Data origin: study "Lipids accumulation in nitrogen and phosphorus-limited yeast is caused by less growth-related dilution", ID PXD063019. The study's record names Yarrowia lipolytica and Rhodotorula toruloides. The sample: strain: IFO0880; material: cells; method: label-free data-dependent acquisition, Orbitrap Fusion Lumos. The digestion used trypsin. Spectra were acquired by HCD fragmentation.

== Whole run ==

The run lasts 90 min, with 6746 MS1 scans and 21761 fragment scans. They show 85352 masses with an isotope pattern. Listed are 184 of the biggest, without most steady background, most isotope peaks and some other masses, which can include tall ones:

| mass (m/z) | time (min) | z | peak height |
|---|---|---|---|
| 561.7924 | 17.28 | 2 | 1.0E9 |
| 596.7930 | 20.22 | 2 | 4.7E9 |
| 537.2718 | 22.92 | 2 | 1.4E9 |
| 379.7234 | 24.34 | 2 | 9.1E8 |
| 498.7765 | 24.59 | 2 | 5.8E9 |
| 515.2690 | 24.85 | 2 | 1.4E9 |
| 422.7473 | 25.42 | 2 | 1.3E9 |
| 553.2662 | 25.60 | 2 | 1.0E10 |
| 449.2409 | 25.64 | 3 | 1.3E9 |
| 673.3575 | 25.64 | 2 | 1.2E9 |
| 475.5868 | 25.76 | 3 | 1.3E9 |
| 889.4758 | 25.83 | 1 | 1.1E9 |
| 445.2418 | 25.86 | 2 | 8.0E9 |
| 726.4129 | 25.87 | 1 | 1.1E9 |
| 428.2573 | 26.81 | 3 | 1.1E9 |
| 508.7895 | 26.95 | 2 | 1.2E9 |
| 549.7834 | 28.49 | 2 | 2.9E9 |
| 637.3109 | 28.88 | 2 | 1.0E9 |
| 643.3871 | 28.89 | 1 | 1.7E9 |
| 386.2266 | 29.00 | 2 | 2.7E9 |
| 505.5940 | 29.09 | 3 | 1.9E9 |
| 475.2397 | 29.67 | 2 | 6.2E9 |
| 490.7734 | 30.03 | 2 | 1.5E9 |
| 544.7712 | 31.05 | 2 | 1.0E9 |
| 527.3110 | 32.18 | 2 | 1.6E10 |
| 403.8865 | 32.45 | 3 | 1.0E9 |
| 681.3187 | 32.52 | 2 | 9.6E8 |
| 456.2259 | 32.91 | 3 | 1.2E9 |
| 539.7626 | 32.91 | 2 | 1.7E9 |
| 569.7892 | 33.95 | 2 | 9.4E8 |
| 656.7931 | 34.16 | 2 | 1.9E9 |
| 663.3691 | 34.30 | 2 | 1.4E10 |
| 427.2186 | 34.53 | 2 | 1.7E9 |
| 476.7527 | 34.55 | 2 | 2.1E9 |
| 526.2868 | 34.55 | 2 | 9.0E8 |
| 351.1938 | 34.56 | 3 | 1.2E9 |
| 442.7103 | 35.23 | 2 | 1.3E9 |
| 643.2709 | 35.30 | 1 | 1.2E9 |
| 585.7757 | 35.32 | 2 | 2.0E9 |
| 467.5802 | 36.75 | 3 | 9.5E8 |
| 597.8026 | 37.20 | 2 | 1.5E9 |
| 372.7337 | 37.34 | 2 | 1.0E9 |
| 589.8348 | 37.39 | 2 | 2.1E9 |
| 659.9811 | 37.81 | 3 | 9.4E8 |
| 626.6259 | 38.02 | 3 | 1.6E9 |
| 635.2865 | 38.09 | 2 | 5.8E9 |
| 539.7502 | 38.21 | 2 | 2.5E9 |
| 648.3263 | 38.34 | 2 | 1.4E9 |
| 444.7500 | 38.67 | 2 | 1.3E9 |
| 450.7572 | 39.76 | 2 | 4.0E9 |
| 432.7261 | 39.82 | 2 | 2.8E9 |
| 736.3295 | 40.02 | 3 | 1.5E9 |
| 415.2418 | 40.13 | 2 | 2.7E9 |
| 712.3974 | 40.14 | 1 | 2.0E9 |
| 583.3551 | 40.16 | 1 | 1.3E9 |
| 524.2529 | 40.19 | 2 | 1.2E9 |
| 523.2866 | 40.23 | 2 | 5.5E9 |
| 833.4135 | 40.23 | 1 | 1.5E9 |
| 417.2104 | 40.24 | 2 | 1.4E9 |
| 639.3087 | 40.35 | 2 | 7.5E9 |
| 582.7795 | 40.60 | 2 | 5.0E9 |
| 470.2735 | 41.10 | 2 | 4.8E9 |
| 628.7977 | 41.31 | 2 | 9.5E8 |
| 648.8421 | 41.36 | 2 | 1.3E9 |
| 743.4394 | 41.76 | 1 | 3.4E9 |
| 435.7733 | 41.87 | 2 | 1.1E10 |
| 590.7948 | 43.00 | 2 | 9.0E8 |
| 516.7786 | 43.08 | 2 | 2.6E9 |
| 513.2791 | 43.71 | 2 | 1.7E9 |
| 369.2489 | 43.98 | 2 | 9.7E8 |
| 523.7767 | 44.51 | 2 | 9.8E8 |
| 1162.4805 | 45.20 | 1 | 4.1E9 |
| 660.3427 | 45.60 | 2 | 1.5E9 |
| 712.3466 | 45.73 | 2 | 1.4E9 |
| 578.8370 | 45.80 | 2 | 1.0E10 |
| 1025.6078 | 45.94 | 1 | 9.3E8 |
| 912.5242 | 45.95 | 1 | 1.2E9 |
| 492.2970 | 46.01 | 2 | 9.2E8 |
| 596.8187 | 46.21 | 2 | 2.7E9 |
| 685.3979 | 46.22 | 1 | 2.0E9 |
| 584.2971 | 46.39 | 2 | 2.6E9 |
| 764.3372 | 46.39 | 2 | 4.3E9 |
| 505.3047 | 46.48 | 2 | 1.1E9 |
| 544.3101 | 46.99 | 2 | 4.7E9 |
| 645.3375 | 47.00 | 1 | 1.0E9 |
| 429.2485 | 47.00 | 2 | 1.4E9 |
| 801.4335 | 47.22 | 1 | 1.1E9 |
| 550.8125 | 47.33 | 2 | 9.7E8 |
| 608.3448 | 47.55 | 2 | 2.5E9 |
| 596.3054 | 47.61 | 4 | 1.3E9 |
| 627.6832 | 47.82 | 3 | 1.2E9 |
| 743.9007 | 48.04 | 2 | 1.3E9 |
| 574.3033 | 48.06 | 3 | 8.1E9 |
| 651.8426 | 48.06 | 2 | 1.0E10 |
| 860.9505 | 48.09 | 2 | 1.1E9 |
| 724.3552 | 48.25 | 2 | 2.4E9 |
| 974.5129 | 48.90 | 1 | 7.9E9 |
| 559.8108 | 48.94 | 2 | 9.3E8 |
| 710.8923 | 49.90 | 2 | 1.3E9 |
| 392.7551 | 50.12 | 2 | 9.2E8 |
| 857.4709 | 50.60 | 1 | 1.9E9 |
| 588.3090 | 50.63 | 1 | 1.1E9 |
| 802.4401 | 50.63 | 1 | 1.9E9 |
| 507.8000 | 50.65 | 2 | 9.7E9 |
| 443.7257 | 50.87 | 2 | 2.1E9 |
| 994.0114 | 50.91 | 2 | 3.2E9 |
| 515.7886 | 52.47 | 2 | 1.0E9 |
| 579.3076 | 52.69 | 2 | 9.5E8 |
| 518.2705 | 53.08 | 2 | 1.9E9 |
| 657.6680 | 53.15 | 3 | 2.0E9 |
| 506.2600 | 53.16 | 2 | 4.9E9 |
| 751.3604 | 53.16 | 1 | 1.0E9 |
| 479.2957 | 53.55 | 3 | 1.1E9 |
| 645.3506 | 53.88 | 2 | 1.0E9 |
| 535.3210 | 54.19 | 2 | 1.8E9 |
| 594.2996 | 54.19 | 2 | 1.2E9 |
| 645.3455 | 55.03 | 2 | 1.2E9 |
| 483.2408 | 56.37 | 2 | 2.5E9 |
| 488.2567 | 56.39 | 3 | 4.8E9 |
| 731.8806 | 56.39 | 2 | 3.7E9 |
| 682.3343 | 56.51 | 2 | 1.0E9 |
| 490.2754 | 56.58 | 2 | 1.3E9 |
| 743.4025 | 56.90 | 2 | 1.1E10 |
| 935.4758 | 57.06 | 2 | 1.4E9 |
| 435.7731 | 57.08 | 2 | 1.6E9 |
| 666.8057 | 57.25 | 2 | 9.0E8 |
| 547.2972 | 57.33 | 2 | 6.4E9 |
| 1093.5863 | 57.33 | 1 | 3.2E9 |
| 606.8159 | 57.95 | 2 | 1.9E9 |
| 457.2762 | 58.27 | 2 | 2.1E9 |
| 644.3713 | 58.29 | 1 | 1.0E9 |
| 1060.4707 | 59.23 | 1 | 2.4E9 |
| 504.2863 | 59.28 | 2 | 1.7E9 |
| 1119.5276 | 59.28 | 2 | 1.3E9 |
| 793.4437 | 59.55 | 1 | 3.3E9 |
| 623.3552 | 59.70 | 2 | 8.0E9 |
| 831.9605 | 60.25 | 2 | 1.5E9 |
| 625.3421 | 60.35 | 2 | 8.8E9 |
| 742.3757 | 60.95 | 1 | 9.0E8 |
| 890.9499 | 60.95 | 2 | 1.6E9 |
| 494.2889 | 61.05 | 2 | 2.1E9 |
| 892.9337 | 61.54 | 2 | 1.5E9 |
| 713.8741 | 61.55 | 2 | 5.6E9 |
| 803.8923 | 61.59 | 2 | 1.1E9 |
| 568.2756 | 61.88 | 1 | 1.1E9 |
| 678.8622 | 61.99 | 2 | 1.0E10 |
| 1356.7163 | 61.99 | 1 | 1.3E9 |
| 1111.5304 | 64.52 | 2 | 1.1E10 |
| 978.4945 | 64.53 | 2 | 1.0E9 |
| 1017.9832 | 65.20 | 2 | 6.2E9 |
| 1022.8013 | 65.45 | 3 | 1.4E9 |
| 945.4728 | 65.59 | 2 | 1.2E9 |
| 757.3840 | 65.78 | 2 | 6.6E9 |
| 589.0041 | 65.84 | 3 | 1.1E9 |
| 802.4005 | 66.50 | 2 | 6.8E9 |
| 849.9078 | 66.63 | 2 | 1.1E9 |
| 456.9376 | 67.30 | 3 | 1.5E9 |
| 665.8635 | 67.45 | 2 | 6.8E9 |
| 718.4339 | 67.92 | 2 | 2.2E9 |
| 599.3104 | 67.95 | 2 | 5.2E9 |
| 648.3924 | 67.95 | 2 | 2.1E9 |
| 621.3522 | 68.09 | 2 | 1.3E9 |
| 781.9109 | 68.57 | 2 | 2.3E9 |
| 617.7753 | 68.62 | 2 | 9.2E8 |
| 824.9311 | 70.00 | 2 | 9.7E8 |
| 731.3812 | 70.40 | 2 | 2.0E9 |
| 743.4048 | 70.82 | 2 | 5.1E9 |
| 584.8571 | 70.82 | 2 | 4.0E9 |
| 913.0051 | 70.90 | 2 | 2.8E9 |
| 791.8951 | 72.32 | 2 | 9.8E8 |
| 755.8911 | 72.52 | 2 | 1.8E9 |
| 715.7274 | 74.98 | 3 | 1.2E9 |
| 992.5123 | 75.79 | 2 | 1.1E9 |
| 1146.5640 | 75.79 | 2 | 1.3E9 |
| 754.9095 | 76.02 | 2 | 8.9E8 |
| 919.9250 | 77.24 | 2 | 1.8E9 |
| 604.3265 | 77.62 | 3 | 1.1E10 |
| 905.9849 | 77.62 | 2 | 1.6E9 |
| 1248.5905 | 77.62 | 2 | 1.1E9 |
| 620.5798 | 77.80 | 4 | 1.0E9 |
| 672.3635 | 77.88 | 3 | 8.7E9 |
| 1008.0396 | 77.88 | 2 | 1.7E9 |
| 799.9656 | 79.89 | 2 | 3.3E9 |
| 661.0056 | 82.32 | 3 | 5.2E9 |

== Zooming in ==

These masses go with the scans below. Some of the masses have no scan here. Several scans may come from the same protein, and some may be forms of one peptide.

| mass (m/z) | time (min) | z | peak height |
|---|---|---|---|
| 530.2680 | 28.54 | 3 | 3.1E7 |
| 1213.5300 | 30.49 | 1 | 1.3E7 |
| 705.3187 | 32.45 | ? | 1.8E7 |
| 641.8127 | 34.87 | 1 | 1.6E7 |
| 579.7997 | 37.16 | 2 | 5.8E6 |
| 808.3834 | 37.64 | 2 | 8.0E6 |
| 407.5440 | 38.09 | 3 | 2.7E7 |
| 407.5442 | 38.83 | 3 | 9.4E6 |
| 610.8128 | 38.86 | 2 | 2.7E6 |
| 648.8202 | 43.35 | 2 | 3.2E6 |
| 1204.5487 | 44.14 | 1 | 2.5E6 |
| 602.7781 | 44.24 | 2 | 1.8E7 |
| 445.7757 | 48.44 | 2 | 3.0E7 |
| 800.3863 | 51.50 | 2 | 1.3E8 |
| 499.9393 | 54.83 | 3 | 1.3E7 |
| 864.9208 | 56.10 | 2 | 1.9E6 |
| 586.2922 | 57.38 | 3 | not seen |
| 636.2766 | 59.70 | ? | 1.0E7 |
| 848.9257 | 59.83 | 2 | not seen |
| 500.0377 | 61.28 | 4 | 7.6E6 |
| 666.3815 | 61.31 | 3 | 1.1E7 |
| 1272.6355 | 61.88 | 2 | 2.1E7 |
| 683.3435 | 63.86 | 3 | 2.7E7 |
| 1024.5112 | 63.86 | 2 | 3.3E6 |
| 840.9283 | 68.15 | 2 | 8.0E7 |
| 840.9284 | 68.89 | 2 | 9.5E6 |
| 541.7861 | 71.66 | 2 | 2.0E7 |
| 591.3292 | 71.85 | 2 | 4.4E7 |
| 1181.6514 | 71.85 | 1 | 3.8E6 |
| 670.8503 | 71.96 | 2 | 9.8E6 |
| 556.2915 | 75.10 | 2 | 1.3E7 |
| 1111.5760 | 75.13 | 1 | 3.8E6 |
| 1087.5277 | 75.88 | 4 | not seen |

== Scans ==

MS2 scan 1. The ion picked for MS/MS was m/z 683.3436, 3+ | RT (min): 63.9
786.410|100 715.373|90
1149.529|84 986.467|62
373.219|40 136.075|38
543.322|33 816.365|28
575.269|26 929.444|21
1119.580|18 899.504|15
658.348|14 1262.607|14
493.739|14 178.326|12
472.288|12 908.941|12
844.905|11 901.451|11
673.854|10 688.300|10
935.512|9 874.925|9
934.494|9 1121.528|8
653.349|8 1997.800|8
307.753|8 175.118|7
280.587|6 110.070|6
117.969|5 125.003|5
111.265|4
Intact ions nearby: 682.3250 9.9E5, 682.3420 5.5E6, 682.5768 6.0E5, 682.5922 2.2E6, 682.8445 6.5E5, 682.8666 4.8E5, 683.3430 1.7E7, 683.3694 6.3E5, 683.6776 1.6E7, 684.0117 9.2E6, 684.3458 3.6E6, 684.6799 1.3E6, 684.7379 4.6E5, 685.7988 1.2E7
Identified fragments: y(1) (175.118) | y(3) (373.219) | y(4) (472.288) | y(5) (543.322) | y(6) (658.348) | y(7) (715.373) | y(8) (786.410) | y(9) (899.504) | y(11) (1119.580) | b(5) (688.300) | b(6) (816.365) | b(7) (929.444) | b(8) (986.467) | b(8)++ (493.739) | b(9) (1149.529) | b(9)++ (575.269) | b(10) (1262.607) | a(7) (901.451) | immonium Y (136.075)
Best candidate: TRWDEQIGYIAGDAVPTR
Posterior probability: 0.99
Source protein: RHTO0S08e05028g1_1 (RHTO0S_08e05028g, A0A061B1D6)

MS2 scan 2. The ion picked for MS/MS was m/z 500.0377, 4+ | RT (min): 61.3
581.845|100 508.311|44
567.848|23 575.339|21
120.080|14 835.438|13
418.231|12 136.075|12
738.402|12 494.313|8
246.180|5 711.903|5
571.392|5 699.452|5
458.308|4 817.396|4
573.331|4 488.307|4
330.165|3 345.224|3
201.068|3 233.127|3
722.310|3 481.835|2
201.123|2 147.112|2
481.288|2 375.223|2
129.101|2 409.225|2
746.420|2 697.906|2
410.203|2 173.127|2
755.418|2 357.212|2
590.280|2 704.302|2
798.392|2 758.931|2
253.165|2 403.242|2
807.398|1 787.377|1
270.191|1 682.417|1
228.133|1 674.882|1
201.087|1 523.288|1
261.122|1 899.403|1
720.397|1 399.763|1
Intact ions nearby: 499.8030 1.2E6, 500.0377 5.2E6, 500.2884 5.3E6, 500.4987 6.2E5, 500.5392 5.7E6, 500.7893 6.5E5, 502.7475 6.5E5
Identified fragments: y(1) (147.112) | y(2) (246.180) | y(3) (375.223) | y(4) (488.307) | y(5) (575.339) | y(6) (738.402) | y(7)++ (418.231) | y(11)++ (674.882) | y(13)++ (758.931) | b(2) (270.191) | b(4) (481.288) | b(7)++ (403.242) | b(9)++ (508.311) | b(10)++ (581.845) | b(12)++ (711.903) | b(13)++ (755.418) | y(1)-H2O (129.101) | y(3)-H2O (357.212) | y(6)-H2O (720.397) | y(7)-H2O++ (409.225) | b(2)-NH3 (253.165) | b(10)-NH3++ (573.331) | b(13)-H2O++ (746.420) | internal SL-CO (173.127) | internal SL (201.123) | internal PY-CO (233.127) | internal PY (261.122) | internal SLE (330.165) | internal PYSLE (590.280) | immonium F (120.080) | immonium Y (136.075)
Best candidate: IRPNPARPLFPYSLEVK
Posterior probability: 0.99
Source protein: Cleft lip and palate associated transmembrane protein (FGENESH: predicted gene_12.90, A0A0K3CK40)
Likely also present: EAVQILGLR (2+), giving b(2) (201.087) | y(3) (345.224) | y(4) (458.308) | y(5) (571.392) | y(6) (699.452)

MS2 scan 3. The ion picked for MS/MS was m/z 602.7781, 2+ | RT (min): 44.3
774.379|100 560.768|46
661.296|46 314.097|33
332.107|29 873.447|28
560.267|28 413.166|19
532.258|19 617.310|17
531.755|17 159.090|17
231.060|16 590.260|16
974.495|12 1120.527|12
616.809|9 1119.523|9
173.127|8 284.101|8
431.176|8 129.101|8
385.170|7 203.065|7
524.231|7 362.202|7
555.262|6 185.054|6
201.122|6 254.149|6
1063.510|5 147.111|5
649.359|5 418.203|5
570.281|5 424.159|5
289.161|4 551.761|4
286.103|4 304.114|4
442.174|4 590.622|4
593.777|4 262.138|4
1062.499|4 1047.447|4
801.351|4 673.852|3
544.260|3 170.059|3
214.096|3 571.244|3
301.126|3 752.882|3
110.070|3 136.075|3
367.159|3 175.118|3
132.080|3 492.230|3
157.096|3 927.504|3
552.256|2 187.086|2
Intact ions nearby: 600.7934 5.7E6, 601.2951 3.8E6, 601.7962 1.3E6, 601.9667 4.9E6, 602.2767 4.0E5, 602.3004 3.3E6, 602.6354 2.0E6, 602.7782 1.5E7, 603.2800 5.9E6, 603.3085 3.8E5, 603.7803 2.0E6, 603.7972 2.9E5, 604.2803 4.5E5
Identified fragments: y(1) (147.111) | y(3) (362.202) | y(4) (590.260) | y(5) (661.296) | y(6) (774.379) | y(7) (873.447) | y(8) (974.495) | b(2) (231.060) | b(3) (332.107) | b(4) (431.176) | b(5) (544.260) | y(1)-H2O (129.101) | b(3)-H2O (314.097) | b(4)-H2O (413.166) | a(2) (203.065) | a(3) (304.114) | prec-H2O++ (593.777) | internal TV-CO (173.127) | internal TV (201.122)
Best candidate: DDTVLAC[Nethylmaleimide]SQK
Posterior probability: 0.99
Source protein: General negative regulator of transcription subunit 1 (AAT19DRAFT_13623, A0A2T0AC32)

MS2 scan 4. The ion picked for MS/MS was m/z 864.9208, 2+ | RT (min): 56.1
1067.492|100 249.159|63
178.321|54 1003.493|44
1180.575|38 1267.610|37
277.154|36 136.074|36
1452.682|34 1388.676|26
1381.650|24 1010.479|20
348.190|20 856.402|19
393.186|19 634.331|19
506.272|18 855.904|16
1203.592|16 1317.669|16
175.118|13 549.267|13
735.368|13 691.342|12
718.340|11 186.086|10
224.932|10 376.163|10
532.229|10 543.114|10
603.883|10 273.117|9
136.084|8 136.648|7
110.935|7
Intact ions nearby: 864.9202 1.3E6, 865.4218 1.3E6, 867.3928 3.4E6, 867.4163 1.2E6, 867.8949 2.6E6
Identified fragments: y(1) (175.118) | y(2) (393.186) | y(3) (506.272) | y(4) (634.331) | y(5) (735.368) | y(7) (1010.479) | y(8) (1067.492) | y(9) (1180.575) | y(10) (1267.610) | y(11) (1381.650) | y(12) (1452.682) | b(2) (277.154) | b(3) (348.190) | b(5) (549.267) | y(2)-NH3 (376.163) | y(5)-NH3 (718.340) | y(8)-CH4SO (1003.493) | a(2) (249.159) | prec-H2O++ (855.904) | prec-NH3++ (856.402) | internal AN (186.086) | internal ANS (273.117) | immonium Y (136.074)
Best candidate: YIANSLGM[Oxidation]QTQIW[Dioxidation]R
Posterior probability: 0.90
Source protein: chitin deacetylase (FGENESH: predicted gene_6.130, A0A0K3CFL2)

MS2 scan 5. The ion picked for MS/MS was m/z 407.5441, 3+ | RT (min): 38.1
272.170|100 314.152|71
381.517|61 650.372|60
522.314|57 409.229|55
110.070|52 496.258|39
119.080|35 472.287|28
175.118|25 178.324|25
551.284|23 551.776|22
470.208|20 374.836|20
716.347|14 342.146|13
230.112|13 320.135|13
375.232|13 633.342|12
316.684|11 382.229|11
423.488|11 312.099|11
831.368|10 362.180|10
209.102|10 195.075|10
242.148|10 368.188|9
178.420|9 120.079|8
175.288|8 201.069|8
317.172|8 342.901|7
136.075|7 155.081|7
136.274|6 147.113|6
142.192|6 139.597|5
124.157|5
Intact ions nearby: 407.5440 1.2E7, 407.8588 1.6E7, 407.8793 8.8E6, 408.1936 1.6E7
Identified fragments: y(1) (175.118) | y(2) (272.170) | y(3) (409.229) | y(4) (522.314) | y(5) (650.372) | y(6)++ (382.229) | y(7)++ (496.258) | b(2) (230.112) | y(5)-NH3 (633.342) | y(5)-NH3++ (317.172) | y(8)-NH3++ (551.776) | internal LQ (242.148) | internal C[Nethylmaleimide]L-CO (314.152) | internal C[Nethylmaleimide]L (342.146) | internal QC[Nethylmaleimide]L (470.208) | immonium H (110.070)
Best candidate: TQC[Nethylmaleimide]LQLHPR
Posterior probability: 0.99
Source protein: General negative regulator of transcription subunit 1 (AAT19DRAFT_13623, A0A2T0AC32)

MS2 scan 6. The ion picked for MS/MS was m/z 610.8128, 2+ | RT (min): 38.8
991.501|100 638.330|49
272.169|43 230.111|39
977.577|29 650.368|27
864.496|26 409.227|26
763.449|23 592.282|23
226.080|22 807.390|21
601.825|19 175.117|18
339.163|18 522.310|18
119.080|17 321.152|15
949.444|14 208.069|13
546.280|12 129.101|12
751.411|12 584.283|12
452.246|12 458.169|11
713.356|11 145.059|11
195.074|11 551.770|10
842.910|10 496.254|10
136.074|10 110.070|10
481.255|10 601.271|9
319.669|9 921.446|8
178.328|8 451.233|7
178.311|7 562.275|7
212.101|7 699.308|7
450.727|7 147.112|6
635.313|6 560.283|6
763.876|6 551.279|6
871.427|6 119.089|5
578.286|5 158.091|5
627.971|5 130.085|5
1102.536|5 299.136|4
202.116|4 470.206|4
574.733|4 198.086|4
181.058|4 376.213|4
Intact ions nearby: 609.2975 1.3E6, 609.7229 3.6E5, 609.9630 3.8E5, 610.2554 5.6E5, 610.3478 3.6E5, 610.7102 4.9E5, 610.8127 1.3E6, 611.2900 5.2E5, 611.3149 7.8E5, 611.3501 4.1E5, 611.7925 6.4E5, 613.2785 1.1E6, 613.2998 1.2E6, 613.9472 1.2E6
Same neutral mass as scan 5, in a different charge state. The peaks in common include scan 5's b(2), y(1), y(2), y(3), y(4), y(5) and y(7)++.
Identified fragments: y(1) (175.117) | y(2) (272.169) | y(3) (409.227) | y(4) (522.310) | y(5) (650.368) | y(6) (763.449) | y(7) (991.501) | y(7)++ (496.254) | y(8)++ (560.283) | b(2) (230.111) | b(3) (458.169) | b(5) (699.308) | b(7) (949.444) | y(1)-NH3 (158.091) | y(8)-NH3 (1102.536) | y(8)-NH3++ (551.770) | b(2)-H2O (212.101) | a(2) (202.116) | a(7) (921.446) | immonium H (110.070)
Best candidate: TQC[Nethylmaleimide]LQLHPR
Posterior probability: 0.99
Source protein: General negative regulator of transcription subunit 1 (AAT19DRAFT_13623, A0A2T0AC32)

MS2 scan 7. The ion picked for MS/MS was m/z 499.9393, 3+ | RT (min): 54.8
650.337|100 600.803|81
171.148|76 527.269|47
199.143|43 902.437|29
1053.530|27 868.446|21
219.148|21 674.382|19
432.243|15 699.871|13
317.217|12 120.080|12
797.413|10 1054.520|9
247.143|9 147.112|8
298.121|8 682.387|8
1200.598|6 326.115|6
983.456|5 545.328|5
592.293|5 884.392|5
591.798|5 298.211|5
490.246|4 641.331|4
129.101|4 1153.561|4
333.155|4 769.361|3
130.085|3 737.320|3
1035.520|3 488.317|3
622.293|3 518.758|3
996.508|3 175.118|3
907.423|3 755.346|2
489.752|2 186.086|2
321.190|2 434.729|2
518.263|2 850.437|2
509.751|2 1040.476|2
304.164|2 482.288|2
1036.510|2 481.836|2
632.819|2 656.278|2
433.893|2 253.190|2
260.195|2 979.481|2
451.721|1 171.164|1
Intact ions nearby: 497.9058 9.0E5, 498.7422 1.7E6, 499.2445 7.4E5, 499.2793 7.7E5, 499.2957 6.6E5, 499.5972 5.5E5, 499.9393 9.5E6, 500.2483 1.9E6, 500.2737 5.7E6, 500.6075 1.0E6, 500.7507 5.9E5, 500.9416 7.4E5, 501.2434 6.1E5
Identified fragments: no assignments
Best candidate: no peptide assigned

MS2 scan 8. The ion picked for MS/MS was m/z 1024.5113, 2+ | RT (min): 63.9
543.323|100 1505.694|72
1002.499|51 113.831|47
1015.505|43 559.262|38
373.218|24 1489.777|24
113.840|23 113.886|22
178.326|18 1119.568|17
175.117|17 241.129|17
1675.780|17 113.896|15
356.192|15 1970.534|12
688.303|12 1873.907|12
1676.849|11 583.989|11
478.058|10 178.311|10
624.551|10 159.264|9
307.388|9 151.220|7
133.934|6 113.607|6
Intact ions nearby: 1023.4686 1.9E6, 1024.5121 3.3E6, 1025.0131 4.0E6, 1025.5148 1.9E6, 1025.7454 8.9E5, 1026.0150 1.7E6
Same neutral mass as scan 1, in a different charge state and at about the same time. Shared peaks include scan 1's b(5), y(1), y(3), y(5) and y(11).
Identified fragments: y(1) (175.117) | y(3) (373.218) | y(5) (543.323) | y(11) (1119.568) | y(14) (1489.777) | b(4) (559.262) | b(5) (688.303) | b(13) (1505.694) | b(15) (1675.780) | b(17) (1873.907) | y(3)-NH3 (356.192) | b(2)-NH3 (241.129) | prec-H2O++ (1015.505)
Best candidate: TRWDEQIGYIAGDAVPTR
Posterior probability: 0.90
Source protein: RHTO0S08e05028g1_1 (RHTO0S_08e05028g, A0A061B1D6)

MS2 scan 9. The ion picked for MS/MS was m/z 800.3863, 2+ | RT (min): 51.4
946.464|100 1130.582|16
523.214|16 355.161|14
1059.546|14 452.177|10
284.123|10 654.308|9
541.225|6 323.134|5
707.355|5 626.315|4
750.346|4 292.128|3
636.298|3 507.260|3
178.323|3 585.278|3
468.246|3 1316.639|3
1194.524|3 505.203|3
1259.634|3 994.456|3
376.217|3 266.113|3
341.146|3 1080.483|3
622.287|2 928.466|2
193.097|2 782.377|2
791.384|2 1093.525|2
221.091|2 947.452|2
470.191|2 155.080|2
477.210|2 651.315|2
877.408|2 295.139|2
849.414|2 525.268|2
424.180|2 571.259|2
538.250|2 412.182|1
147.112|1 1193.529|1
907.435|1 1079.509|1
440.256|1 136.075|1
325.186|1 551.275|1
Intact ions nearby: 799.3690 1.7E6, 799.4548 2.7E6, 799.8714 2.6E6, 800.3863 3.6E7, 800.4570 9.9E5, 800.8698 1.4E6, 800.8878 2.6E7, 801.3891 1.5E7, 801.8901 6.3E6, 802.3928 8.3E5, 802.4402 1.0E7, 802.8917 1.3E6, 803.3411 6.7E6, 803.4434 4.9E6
Identified fragments: y(1) (147.112) | y(4) (376.217) | y(5) (507.260) | y(6) (622.287) | y(7) (750.346) | y(8) (849.414) | y(9) (946.464) | y(10) (1059.546) | y(11) (1130.582) | y(12) (1259.634) | y(13) (1316.639) | y(14)++ (707.355) | b(3) (284.123) | b(4) (341.146) | b(5) (470.191) | b(6) (541.225) | b(7) (654.308) | b(11) (1093.525) | y(9)-H2O (928.466) | b(3)-H2O (266.113) | b(4)-H2O (323.134) | b(5)-H2O (452.177) | b(6)-H2O (523.214) | b(7)-H2O (636.298) | a(7) (626.315) | prec-H2O++ (791.384) | internal GP (155.080) | internal PVQ (325.186) | internal PGEA (355.161) | internal PGEAI (468.246)
Best candidate: EGPGEAIPVQDMTGAK
Posterior probability: 0.99
Source protein: Putative cystathionine gamma-synthase (FGENESH: predicted gene_16.105, A0A0K3CQE2)

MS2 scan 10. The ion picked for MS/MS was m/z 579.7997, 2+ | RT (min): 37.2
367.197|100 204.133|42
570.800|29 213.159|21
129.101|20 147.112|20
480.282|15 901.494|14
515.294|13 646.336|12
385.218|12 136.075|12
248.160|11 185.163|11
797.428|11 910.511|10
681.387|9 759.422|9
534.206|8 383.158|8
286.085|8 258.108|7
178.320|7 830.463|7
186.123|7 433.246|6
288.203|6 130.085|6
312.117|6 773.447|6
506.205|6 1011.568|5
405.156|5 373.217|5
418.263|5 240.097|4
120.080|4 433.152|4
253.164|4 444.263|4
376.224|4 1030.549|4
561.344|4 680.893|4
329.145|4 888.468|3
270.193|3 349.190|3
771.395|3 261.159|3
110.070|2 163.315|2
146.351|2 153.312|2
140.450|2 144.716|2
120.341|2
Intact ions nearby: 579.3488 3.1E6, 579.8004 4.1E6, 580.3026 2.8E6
Identified fragments: y(3) (373.217) | y(4) (444.263) | y(5) (515.294) | y(6) (646.336) | y(7) (759.422) | y(8) (830.463) | y(9) (901.494) | y(10) (1030.549) | b(2) (258.108) | b(3) (329.145) | b(2)-H2O (240.097) | b(3)-NH3 (312.117) | b(4)-NH3 (383.158) | prec-H2O++ (570.800)
Best candidate: QEAALMAAPTR
Posterior probability: 0.99
Source protein: PhoX domain-containing protein (FGENESH: predicted gene_8.127, A0A0K3CMM6)

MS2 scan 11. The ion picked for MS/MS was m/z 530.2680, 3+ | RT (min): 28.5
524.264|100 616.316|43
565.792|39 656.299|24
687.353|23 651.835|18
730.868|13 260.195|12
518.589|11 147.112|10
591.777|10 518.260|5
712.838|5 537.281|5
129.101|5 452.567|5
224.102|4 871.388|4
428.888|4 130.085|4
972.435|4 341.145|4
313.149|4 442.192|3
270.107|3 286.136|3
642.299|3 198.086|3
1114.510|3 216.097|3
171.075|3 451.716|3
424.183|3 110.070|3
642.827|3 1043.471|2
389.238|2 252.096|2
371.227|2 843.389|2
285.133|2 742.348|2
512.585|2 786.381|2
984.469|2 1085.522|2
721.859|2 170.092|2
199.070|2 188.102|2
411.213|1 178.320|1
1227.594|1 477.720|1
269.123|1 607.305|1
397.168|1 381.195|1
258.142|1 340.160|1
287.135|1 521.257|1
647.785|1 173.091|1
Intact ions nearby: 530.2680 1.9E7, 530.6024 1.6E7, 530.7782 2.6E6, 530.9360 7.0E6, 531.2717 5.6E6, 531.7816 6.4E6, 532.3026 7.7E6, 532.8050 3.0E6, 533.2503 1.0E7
Identified fragments: y(1) (147.112) | y(2) (260.195) | y(3) (389.238) | y(10)++ (537.281) | y(11)++ (565.792) | y(12)++ (616.316) | y(13)++ (651.835) | y(14)++ (687.353) | y(15)++ (730.868) | b(2) (216.097) | b(3) (287.135) | b(9) (786.381) | b(12) (1085.522) | y(1)-H2O (129.101) | y(1)-NH3 (130.085) | y(3)-H2O (371.227) | y(12)-H2O++ (607.305) | y(13)-H2O++ (642.827) | b(2)-H2O (198.086) | b(2)-NH3 (199.070) | b(3)-H2O (269.123) | b(3)-NH3 (270.107) | b(4)-H2O (340.160) | b(4)-NH3 (341.145) | b(5)-NH3 (442.192) | b(11)-H2O++ (477.720) | b(13)-H2O++ (591.777) | b(14)-H2O++ (656.299) | b(15)-H2O++ (712.838) | a(2) (188.102) | prec-H2O+++ (524.264) | internal AT (173.091)
Best candidate: QSAATGGGRGELDEIK
Posterior probability: 0.99
Source protein: Cleft lip and palate associated transmembrane protein (FGENESH: predicted gene_12.90, A0A0K3CK40)

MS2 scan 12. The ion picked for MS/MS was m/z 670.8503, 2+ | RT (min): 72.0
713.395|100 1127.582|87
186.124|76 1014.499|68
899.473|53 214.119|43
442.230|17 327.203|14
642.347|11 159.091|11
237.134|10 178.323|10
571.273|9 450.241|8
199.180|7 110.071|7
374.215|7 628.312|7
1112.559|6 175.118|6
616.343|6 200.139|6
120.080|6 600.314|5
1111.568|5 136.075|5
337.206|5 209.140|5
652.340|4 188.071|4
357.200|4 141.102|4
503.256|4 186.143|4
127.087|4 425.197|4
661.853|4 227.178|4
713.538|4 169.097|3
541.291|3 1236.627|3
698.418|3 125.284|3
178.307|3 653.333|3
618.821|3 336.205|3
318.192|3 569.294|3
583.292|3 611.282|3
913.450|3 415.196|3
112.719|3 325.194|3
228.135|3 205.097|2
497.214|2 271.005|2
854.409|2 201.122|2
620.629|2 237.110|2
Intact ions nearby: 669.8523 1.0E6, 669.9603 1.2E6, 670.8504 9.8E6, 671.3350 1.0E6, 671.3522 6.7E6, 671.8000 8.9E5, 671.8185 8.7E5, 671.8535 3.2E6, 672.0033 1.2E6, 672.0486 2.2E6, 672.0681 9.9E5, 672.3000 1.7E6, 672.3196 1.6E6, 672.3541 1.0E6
Identified fragments: y(1) (175.118) | y(3) (374.215) | y(4) (503.256) | y(5) (616.343) | y(6) (713.395) | y(6)++ (357.200) | y(7) (899.473) | y(7)++ (450.241) | y(8) (1014.499) | y(9) (1127.582) | b(2) (214.119) | b(3) (327.203) | b(4) (442.230) | b(5) (628.312) | b(5)-NH3 (611.282) | a(2) (186.124) | a(5) (600.314) | prec-H2O++ (661.853) | internal LDW (415.196) | immonium W (159.091)
Best candidate: NVLDWPLEAQR
Posterior probability: 0.99
Source protein: chitin deacetylase (FGENESH: predicted gene_6.130, A0A0K3CFL2)

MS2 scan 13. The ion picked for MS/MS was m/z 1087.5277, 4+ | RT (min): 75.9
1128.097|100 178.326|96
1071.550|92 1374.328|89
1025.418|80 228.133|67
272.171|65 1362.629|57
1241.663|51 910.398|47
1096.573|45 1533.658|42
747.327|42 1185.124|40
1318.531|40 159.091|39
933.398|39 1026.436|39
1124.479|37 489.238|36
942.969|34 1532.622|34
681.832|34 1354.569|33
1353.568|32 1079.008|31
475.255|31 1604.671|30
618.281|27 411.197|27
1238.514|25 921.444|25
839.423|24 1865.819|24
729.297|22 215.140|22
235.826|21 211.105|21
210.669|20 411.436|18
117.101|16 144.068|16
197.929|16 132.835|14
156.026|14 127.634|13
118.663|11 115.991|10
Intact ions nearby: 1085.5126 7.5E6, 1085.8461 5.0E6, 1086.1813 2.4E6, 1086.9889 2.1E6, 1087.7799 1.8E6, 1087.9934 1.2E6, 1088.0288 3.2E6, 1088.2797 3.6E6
Identified fragments: y(4) (489.238) | y(5) (618.281) | y(6) (747.327) | y(7) (910.398) | y(8) (1025.418) | y(9) (1124.479) | y(10) (1238.514) | y(11) (1353.568) | y(15) (1865.819) | y(15)++ (933.398) | b(2) (228.133) | b(24)++ (1185.124) | b(25)++ (1241.663) | y(24)-NH3++ (1362.629) | b(2)-NH3 (211.105) | immonium W (159.091) | y(11) isotope (1354.569)
Best candidate: VQPPPPSHVGDLVPADTPHAVSVALPTWQDNVDYEEGEQR
Posterior probability: 0.90
Source protein: Putative cystathionine gamma-synthase (FGENESH: predicted gene_16.105, A0A0K3CQE2)

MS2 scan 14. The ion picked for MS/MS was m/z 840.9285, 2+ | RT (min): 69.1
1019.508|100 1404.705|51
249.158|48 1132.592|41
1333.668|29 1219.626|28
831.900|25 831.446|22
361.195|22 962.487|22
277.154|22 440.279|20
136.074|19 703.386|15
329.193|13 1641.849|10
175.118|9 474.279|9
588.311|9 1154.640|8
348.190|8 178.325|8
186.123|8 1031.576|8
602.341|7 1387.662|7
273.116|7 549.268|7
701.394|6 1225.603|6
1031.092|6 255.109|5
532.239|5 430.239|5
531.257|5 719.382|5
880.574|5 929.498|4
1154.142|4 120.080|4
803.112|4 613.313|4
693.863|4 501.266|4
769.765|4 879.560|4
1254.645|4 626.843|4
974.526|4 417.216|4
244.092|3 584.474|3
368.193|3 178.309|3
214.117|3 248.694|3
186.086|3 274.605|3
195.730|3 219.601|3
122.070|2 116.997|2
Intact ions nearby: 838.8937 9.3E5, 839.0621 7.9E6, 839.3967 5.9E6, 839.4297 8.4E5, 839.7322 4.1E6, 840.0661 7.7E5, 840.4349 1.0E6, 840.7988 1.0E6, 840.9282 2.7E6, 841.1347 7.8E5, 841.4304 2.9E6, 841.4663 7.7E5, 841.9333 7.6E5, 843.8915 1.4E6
Against scan 4, the neutral mass is about 47.98 Da lighter. Shared peaks include scan 4's b(2), b(3), b(5) and y(1). Shifted by that mass: scan 4's y(7) to 962.487, y(8) to 1019.508, y(9) to 1132.592, y(10) to 1219.626, y(11) to 1333.668.
Identified fragments: y(1) (175.118) | y(2) (361.195) | y(3) (474.279) | y(4) (602.341) | y(5) (703.386) | y(6) (831.446) | y(7) (962.487) | y(8) (1019.508) | y(9) (1132.592) | y(10) (1219.626) | y(11) (1333.668) | y(12) (1404.705) | b(2) (277.154) | b(3) (348.190) | b(5) (549.268) | b(7) (719.382) | y(12)-NH3 (1387.662) | b(5)-H2O (531.257) | b(5)-NH3 (532.239) | a(2) (249.158) | internal AN (186.086) | internal ANS-H2O (255.109) | internal ANS (273.116) | immonium Y (136.074)
Best candidate: YIANSLGMQTQIWR
Posterior probability: 0.99
Source protein: chitin deacetylase (FGENESH: predicted gene_6.130, A0A0K3CFL2)

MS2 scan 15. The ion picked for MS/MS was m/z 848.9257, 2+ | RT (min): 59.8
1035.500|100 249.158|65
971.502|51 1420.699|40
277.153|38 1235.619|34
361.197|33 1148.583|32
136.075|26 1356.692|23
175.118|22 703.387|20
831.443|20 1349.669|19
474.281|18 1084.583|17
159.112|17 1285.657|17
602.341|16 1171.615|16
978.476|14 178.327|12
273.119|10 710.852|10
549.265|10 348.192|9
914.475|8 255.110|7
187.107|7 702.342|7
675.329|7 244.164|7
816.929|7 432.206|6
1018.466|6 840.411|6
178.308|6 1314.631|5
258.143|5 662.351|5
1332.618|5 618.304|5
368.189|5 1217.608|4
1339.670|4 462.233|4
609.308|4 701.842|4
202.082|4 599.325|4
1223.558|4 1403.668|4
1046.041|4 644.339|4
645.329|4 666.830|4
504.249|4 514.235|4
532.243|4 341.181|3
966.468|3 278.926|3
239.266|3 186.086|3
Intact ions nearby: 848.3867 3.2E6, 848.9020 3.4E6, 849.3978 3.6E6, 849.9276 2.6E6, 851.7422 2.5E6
Compared with scan 14, this peptide measures about 15.99 Da heavier. Shared peaks include scan 14's b(3), b(5), y(1), y(2), y(3), y(4), y(5) and y(6). Shifted by that mass: that scan's y(7) to 978.476, y(8) to 1035.500, y(9) to 1148.583, y(10) to 1235.619, y(11) to 1349.669.
Identified fragments: y(1) (175.118) | y(2) (361.197) | y(3) (474.281) | y(4) (602.341) | y(5) (703.387) | y(6) (831.443) | y(7) (978.476) | y(8) (1035.500) | y(9) (1148.583) | y(10) (1235.619) | y(10)++ (618.304) | y(11) (1349.669) | y(11)++ (675.329) | y(12) (1420.699) | y(12)++ (710.852) | b(2) (277.153) | b(3) (348.192) | b(4) (462.233) | b(5) (549.265) | b(6) (662.351) | b(11) (1223.558) | y(7)-CH4SO (914.475) | y(8)-CH4SO (971.502) | y(8)-NH3 (1018.466) | y(9)-CH4SO (1084.583) | y(10)-CH4SO (1171.615) | y(10)-H2O (1217.608) | y(10)-H2O++ (609.308) | y(11)-CH4SO (1285.657) | y(11)-NH3 (1332.618) | y(11)-NH3++ (666.830) | y(12)-CH4SO (1356.692) | y(12)-NH3 (1403.668) | y(12)-H2O++ (701.842) | b(5)-NH3 (532.243) | b(6)-H2O (644.339) | b(6)-NH3 (645.329) | b(7)-NH3 (702.342) | a(2) (249.158) | prec-CH4SO++ (816.929) | prec-NH3++ (840.411) | internal AN (186.086) | internal NS (202.082) | internal ANS-H2O (255.110) | internal SLG (258.143) | internal ANS (273.119) | immonium Y (136.075)
Best candidate: YIANSLGM[Oxidation]QTQIWR
Posterior probability: 0.99
Source protein: chitin deacetylase (FGENESH: predicted gene_6.130, A0A0K3CFL2)

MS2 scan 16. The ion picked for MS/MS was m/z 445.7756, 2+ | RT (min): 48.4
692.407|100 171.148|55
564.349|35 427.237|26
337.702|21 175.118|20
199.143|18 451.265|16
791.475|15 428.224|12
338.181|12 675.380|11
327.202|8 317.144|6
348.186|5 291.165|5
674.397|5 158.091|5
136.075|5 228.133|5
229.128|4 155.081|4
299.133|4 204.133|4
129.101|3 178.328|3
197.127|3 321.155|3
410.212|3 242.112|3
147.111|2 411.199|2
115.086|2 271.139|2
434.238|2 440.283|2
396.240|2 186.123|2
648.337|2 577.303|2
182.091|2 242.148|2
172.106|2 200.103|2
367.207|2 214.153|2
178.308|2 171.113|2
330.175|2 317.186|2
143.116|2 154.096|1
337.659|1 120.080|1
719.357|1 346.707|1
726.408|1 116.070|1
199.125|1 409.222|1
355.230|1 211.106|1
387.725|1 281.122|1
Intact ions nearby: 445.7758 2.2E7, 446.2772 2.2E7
Identified fragments: y(1) (175.118) | y(2) (338.181) | y(3) (451.265) | y(4) (564.349) | y(5) (692.407) | y(5)++ (346.707) | y(6) (791.475) | y(6)++ (396.240) | b(2) (199.143) | b(3) (327.202) | b(4) (440.283) | y(1)-NH3 (158.091) | y(2)-NH3 (321.155) | y(3)-NH3 (434.238) | y(5)-NH3 (675.380) | y(6)-NH3++ (387.725) | a(2) (171.148) | internal QL-CO (214.153) | internal VQ (228.133) | internal QL (242.148) | internal QLL (355.230) | immonium Y (136.075)
Best candidate: VVQLLYR
Posterior probability: 0.99
Source protein: General negative regulator of transcription subunit 1 (AAT19DRAFT_13623, A0A2T0AC32)

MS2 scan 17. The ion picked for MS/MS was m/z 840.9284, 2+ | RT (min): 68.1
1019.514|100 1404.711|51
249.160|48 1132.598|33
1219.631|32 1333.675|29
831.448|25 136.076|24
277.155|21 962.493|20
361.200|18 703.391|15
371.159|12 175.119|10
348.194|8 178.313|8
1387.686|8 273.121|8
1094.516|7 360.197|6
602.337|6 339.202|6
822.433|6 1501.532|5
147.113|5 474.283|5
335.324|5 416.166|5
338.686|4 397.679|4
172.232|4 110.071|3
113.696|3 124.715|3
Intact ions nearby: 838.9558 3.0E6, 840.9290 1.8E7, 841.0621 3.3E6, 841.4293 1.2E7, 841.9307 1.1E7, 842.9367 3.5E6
Same precursor as scan 14. Recurring here: scan 14's y(5), y(6), y(7), y(8), y(9), y(10), y(11) and y(12).
Identified fragments: y(1) (175.119) | y(2) (361.200) | y(3) (474.283) | y(4) (602.337) | y(5) (703.391) | y(6) (831.448) | y(7) (962.493) | y(8) (1019.514) | y(9) (1132.598) | y(10) (1219.631) | y(11) (1333.675) | y(12) (1404.711) | b(2) (277.155) | b(3) (348.194) | y(12)-NH3 (1387.686) | a(2) (249.160) | internal ANS (273.121) | immonium Y (136.076)
Best candidate: YIANSLGMQTQIWR
Posterior probability: 0.99
Source protein: chitin deacetylase (FGENESH: predicted gene_6.130, A0A0K3CFL2)

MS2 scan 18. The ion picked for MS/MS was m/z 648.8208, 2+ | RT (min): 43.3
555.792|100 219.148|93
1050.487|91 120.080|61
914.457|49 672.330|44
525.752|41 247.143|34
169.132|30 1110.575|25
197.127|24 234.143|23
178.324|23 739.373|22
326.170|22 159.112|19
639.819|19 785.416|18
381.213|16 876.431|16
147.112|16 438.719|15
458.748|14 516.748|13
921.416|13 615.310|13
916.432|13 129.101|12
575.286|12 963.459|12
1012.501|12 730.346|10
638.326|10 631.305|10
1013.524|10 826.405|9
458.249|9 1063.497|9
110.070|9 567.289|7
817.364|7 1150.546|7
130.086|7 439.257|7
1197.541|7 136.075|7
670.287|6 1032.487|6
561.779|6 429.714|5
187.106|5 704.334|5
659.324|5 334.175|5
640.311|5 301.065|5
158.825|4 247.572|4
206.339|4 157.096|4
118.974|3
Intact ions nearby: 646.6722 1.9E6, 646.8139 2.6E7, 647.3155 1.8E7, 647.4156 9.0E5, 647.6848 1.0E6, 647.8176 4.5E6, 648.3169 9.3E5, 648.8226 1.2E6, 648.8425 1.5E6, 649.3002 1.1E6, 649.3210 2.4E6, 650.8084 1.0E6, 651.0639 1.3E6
Identified fragments: y(1) (147.112) | y(2) (234.143) | y(3) (381.213) | y(4) (567.289) | y(5) (638.326) | y(6) (739.373) | y(7) (876.431) | y(7)++ (438.719) | y(8) (963.459) | y(9) (1050.487) | y(9)++ (525.752) | y(10)++ (575.286) | b(2) (247.143) | b(3) (334.175) | b(7) (730.346) | b(8) (916.432) | b(9) (1063.497) | y(1)-H2O (129.101) | y(1)-NH3 (130.086) | y(7)-H2O++ (429.714) | y(9)-H2O (1032.487) | y(9)-H2O++ (516.748) | a(2) (219.148) | prec-H2O++ (639.819) | prec-NH3++ (640.311) | internal VS-CO (159.112) | internal VS (187.106) | immonium H (110.070) | immonium F (120.080)
Best candidate: FVSSHTAWFSK
Posterior probability: 0.99
Source protein: General negative regulator of transcription subunit 1 (AAT19DRAFT_13623, A0A2T0AC32)

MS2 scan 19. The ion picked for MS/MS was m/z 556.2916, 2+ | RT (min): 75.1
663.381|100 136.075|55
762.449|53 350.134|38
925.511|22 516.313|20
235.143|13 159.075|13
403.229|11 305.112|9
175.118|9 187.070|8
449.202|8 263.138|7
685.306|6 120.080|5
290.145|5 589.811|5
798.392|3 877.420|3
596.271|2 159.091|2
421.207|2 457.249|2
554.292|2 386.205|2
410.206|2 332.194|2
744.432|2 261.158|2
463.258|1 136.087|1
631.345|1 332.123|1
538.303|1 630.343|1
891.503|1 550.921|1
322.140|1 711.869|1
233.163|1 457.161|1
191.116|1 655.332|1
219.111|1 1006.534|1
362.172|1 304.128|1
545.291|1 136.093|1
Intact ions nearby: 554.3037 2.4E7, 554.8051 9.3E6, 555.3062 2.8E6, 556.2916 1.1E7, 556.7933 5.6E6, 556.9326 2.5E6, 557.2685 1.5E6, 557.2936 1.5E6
Identified fragments: y(1) (175.118) | y(2) (290.145) | y(3) (403.229) | y(4) (516.313) | y(5) (663.381) | y(5)++ (332.194) | y(6) (762.449) | y(7) (925.511) | y(7)++ (463.258) | b(2) (187.070) | b(3) (350.134) | b(4) (449.202) | b(5) (596.271) | y(3)-NH3 (386.205) | y(6)-H2O (744.432) | b(3)-H2O (332.123) | a(2) (159.075) | a(3) (322.140) | a(4) (421.207) | internal FL-CO (233.163) | internal YV-CO (235.143) | internal FL (261.158) | internal YV (263.138) | internal YVF (410.206) | immonium F (120.080) | immonium Y (136.075)
Best candidate: DAYVFLLDR
Posterior probability: 0.99
Source protein: General negative regulator of transcription subunit 1 (AAT19DRAFT_13623, A0A2T0AC32)

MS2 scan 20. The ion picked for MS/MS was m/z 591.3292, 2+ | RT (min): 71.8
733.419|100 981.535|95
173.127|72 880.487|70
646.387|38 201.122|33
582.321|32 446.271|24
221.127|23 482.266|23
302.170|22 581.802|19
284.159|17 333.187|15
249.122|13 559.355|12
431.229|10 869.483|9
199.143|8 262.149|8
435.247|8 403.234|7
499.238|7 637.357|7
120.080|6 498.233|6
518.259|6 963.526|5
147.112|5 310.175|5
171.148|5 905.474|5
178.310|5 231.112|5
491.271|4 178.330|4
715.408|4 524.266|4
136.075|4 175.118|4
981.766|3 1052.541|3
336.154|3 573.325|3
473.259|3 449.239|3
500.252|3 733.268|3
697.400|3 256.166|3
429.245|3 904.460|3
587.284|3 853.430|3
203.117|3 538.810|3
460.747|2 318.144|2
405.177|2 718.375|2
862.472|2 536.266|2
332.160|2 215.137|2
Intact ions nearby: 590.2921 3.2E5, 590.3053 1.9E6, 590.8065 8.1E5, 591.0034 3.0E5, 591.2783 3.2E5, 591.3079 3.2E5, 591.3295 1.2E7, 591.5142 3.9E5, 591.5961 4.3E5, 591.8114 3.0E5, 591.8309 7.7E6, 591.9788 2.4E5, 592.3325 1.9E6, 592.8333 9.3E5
Identified fragments: y(1) (175.118) | y(2) (262.149) | y(3) (333.187) | y(4) (446.271) | y(5) (559.355) | y(6) (646.387) | y(7) (733.419) | y(8) (880.487) | y(9) (981.535) | y(9)++ (491.271) | b(2) (201.122) | b(3) (302.170) | b(4) (449.239) | b(5) (536.266) | y(4)-NH3 (429.245) | y(7)-H2O (715.408) | y(8)-H2O (862.472) | y(9)-H2O (963.526) | y(9)-H2O++ (482.266) | y(10)-H2O++ (538.810) | b(3)-H2O (284.159) | b(4)-H2O (431.229) | b(5)-H2O (518.259) | b(7)-H2O (718.375) | a(2) (173.127) | prec-H2O++ (582.321) | internal LT (215.137) | internal TF-CO (221.127) | internal TF-H2O (231.112) | internal TF (249.122) | internal TFS-H2O (318.144) | internal TFS (336.154) | immonium F (120.080)
Best candidate: SLTFSSILASR
Posterior probability: 0.99
Source protein: Putative cystathionine gamma-synthase (FGENESH: predicted gene_16.105, A0A0K3CQE2)

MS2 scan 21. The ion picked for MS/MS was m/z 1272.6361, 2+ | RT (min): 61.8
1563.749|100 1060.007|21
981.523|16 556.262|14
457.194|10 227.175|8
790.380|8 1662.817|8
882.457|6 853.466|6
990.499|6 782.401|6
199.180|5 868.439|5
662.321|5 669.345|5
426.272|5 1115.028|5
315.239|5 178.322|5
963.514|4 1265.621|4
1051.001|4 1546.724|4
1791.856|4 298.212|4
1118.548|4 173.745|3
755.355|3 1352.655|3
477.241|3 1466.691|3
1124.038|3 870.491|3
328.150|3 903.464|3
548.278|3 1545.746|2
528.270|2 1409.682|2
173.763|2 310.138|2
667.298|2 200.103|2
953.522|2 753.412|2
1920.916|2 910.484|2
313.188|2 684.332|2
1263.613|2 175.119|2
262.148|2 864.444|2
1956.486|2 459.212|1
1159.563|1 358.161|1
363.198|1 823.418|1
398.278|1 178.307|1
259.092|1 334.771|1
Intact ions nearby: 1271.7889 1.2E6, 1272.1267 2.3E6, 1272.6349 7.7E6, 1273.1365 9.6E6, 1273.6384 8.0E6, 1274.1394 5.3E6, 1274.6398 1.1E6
Identified fragments: y(1) (175.119) | y(2) (262.148) | y(3) (363.198) | y(4) (477.241) | y(5) (548.278) | y(6) (662.321) | y(7) (790.380) | y(8) (903.464) | y(9) (990.499) | y(10) (1118.548) | y(11) (1265.621) | y(12) (1352.655) | y(13) (1409.682) | y(14) (1466.691) | y(15) (1563.749) | y(16) (1662.817) | y(17) (1791.856) | y(18) (1920.916) | y(20)++ (1060.007) | y(21)++ (1124.038) | y(22)++ (1159.563) | b(2) (227.175) | b(3) (298.212) | b(4) (426.272) | b(7) (753.412) | b(8) (882.457) | b(9) (981.523) | y(15)-H2O (1545.746) | y(15)-NH3 (1546.724) | y(20)-H2O++ (1051.001) | y(21)-H2O++ (1115.028) | b(8)-H2O (864.444) | b(9)-H2O (963.514) | a(2) (199.180) | a(4) (398.278) | internal AQ (200.103) | internal EE (259.092) | internal PTE-H2O (310.138) | internal LAQ (313.188) | internal PTE (328.150) | internal EEV (358.161) | internal PTEE (457.194) | internal PTEEV (556.262)
Best candidate: LLAQPTEEVPGGSFQSLQNANTSR
Posterior probability: 0.99
Source protein: RHTO0S08e08636g1_1 (RHTO0S_08e08636g, A0A061B7V2)

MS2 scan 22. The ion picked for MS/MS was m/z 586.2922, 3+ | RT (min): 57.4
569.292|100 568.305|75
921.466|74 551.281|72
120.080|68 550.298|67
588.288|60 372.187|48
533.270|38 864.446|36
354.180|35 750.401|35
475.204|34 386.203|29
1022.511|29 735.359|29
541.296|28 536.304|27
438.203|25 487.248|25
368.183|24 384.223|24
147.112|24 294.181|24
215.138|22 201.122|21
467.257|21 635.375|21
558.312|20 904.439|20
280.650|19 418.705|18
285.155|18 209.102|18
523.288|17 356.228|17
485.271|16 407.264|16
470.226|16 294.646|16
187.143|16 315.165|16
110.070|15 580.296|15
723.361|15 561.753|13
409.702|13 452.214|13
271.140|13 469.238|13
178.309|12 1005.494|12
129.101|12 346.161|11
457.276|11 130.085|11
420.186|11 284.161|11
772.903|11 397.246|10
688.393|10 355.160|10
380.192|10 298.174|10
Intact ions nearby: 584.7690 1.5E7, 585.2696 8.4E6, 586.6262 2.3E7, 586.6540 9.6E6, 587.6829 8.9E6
Identified fragments: y(1) (147.112) | y(2) (294.181) | y(3) (407.264) | y(4) (536.304) | y(5) (635.375) | y(6) (750.401) | y(7) (864.446) | y(8) (921.466) | y(9) (1022.511) | b(2) (209.102) | b(3) (346.161) | b(4) (475.204) | b(5) (588.288) | b(5)++ (294.646) | b(6) (735.359) | b(6)++ (368.183) | b(7)++ (418.705) | b(10)++ (561.753) | y(1)-H2O (129.101) | y(1)-NH3 (130.085) | y(8)-NH3 (904.439) | y(9)-NH3 (1005.494) | b(7)-H2O++ (409.702) | prec-H2O+++ (580.296) | internal HEL (380.192) | internal FTGN (420.186) | immonium H (110.070) | immonium F (120.080)
Best candidate: AHHELFTGNDVELFK
Posterior probability: 0.99
Source protein: General negative regulator of transcription subunit 1 (AAT19DRAFT_13623, A0A2T0AC32)

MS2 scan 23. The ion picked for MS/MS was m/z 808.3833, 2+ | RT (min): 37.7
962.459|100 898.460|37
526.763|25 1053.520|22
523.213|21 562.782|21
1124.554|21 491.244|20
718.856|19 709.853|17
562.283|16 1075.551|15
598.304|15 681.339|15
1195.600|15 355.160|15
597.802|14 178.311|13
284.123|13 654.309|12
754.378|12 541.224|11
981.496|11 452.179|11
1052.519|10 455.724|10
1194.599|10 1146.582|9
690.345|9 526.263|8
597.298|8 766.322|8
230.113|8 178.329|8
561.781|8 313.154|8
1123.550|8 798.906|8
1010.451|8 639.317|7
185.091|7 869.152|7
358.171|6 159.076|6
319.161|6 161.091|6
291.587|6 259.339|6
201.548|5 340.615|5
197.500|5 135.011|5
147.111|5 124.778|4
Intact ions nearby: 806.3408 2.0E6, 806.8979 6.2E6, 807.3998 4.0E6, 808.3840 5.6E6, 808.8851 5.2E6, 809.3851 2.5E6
Relative to scan 9, the neutral mass is about 15.99 Da heavier. The peaks in common include scan 9's b(3), b(6), b(7) and y(1). Shifted by that mass: scan 9's y(9) to 962.459, y(10) to 1075.551, y(11) to 1146.582.
Identified fragments: y(1) (147.111) | y(9) (962.459) | y(10) (1075.551) | y(11) (1146.582) | b(3) (284.123) | b(6) (541.224) | b(7) (654.309) | y(9)-CH4SO (898.460) | b(5)-H2O (452.179) | b(6)-H2O (523.213) | a(2) (159.076) | internal TGA (230.113) | internal PGEA (355.160)
Best candidate: EGPGEAIPVQDM[Oxidation]TGAK
Posterior probability: 0.90
Source protein: Putative cystathionine gamma-synthase (FGENESH: predicted gene_16.105, A0A0K3CQE2)

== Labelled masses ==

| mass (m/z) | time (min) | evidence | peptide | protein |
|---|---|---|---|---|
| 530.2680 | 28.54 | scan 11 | QSAATGGGRGELDEIK | Cleft lip and palate associated transmembrane protein (A0A0K3CK40) |
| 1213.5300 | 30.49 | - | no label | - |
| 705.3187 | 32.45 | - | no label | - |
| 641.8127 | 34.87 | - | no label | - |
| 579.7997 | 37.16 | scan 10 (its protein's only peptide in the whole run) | QEAALMAAPTR | PhoX domain-containing protein (A0A0K3CMM6) (rests on one peptide) |
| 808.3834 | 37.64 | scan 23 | EGPGEAIPVQDM[Oxidation]TGAK | Putative cystathionine gamma-synthase (A0A0K3CQE2) |
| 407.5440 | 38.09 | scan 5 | TQC[Nethylmaleimide]LQLHPR | General negative regulator of transcription subunit 1 (A0A2T0AC32) |
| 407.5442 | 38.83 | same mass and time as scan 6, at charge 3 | TQC[Nethylmaleimide]LQLHPR | General negative regulator of transcription subunit 1 (A0A2T0AC32) |
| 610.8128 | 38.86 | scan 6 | TQC[Nethylmaleimide]LQLHPR | General negative regulator of transcription subunit 1 (A0A2T0AC32) |
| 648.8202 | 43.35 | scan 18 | FVSSHTAWFSK | General negative regulator of transcription subunit 1 (A0A2T0AC32) |
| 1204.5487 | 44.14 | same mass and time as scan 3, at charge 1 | DDTVLAC[Nethylmaleimide]SQK | General negative regulator of transcription subunit 1 (A0A2T0AC32) |
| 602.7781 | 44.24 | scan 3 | DDTVLAC[Nethylmaleimide]SQK | General negative regulator of transcription subunit 1 (A0A2T0AC32) |
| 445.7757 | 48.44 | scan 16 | VVQLLYR | General negative regulator of transcription subunit 1 (A0A2T0AC32) |
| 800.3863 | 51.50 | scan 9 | EGPGEAIPVQDMTGAK | Putative cystathionine gamma-synthase (A0A0K3CQE2) |
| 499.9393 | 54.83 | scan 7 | no label | - |
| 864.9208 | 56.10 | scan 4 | YIANSLGM[Oxidation]QTQIW[Dioxidation]R | chitin deacetylase (A0A0K3CFL2) |
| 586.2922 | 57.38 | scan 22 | AHHELFTGNDVELFK | General negative regulator of transcription subunit 1 (A0A2T0AC32) |
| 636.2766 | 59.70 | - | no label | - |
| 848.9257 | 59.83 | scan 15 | YIANSLGM[Oxidation]QTQIWR | chitin deacetylase (A0A0K3CFL2) |
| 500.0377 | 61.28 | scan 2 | IRPNPARPLFPYSLEVK | Cleft lip and palate associated transmembrane protein (A0A0K3CK40) |
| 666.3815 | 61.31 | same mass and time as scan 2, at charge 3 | IRPNPARPLFPYSLEVK | Cleft lip and palate associated transmembrane protein (A0A0K3CK40) |
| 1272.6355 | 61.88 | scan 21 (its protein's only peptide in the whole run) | LLAQPTEEVPGGSFQSLQNANTSR | RHTO0S08e08636g1_1 (A0A061B7V2) (rests on one peptide) |
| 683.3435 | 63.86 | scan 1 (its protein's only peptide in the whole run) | TRWDEQIGYIAGDAVPTR | RHTO0S08e05028g1_1 (A0A061B1D6) (rests on one peptide) |
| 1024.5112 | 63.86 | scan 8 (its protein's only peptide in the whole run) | TRWDEQIGYIAGDAVPTR | RHTO0S08e05028g1_1 (A0A061B1D6) (rests on one peptide) |
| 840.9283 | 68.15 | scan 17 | YIANSLGMQTQIWR | chitin deacetylase (A0A0K3CFL2) |
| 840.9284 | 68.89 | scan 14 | YIANSLGMQTQIWR | chitin deacetylase (A0A0K3CFL2) |
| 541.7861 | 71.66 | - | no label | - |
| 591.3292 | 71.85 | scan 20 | SLTFSSILASR | Putative cystathionine gamma-synthase (A0A0K3CQE2) |
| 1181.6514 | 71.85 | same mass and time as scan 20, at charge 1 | SLTFSSILASR | Putative cystathionine gamma-synthase (A0A0K3CQE2) |
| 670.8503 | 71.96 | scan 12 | NVLDWPLEAQR | chitin deacetylase (A0A0K3CFL2) |
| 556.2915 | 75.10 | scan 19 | DAYVFLLDR | General negative regulator of transcription subunit 1 (A0A2T0AC32) |
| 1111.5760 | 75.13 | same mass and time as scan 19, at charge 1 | DAYVFLLDR | General negative regulator of transcription subunit 1 (A0A2T0AC32) |
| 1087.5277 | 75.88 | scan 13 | VQPPPPSHVGDLVPADTPHAVSVALPTWQDNVDYEEGEQR | Putative cystathionine gamma-synthase (A0A0K3CQE2) |

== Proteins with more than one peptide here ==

- Scans 2 and 11: 2 peptides of Cleft lip and palate associated transmembrane protein (FGENESH: predicted gene_12.90, A0A0K3CK40). These scans cover residues 347-362 and 460-476 of its 664 residues.
- Scans 3, 5, 6, 16, 18, 19 and 22: 6 peptides of General negative regulator of transcription subunit 1 (AAT19DRAFT_13623, A0A2T0AC32). These scans cover residues 425-439, 443-451, 1305-1321, 1329-1337 and 1897-1907 of its 2001 residues.
- Scans 4, 12, 14, 15 and 17: 2 peptides of chitin deacetylase (FGENESH: predicted gene_6.130, A0A0K3CFL2). These scans cover residues 217-227 and 288-301 of its 482 residues.
- Scans 9, 13, 20 and 23: 3 peptides of Putative cystathionine gamma-synthase (FGENESH: predicted gene_16.105, A0A0K3CQE2). These scans cover residues 7-46, 373-388 and 680-690 of its 774 residues.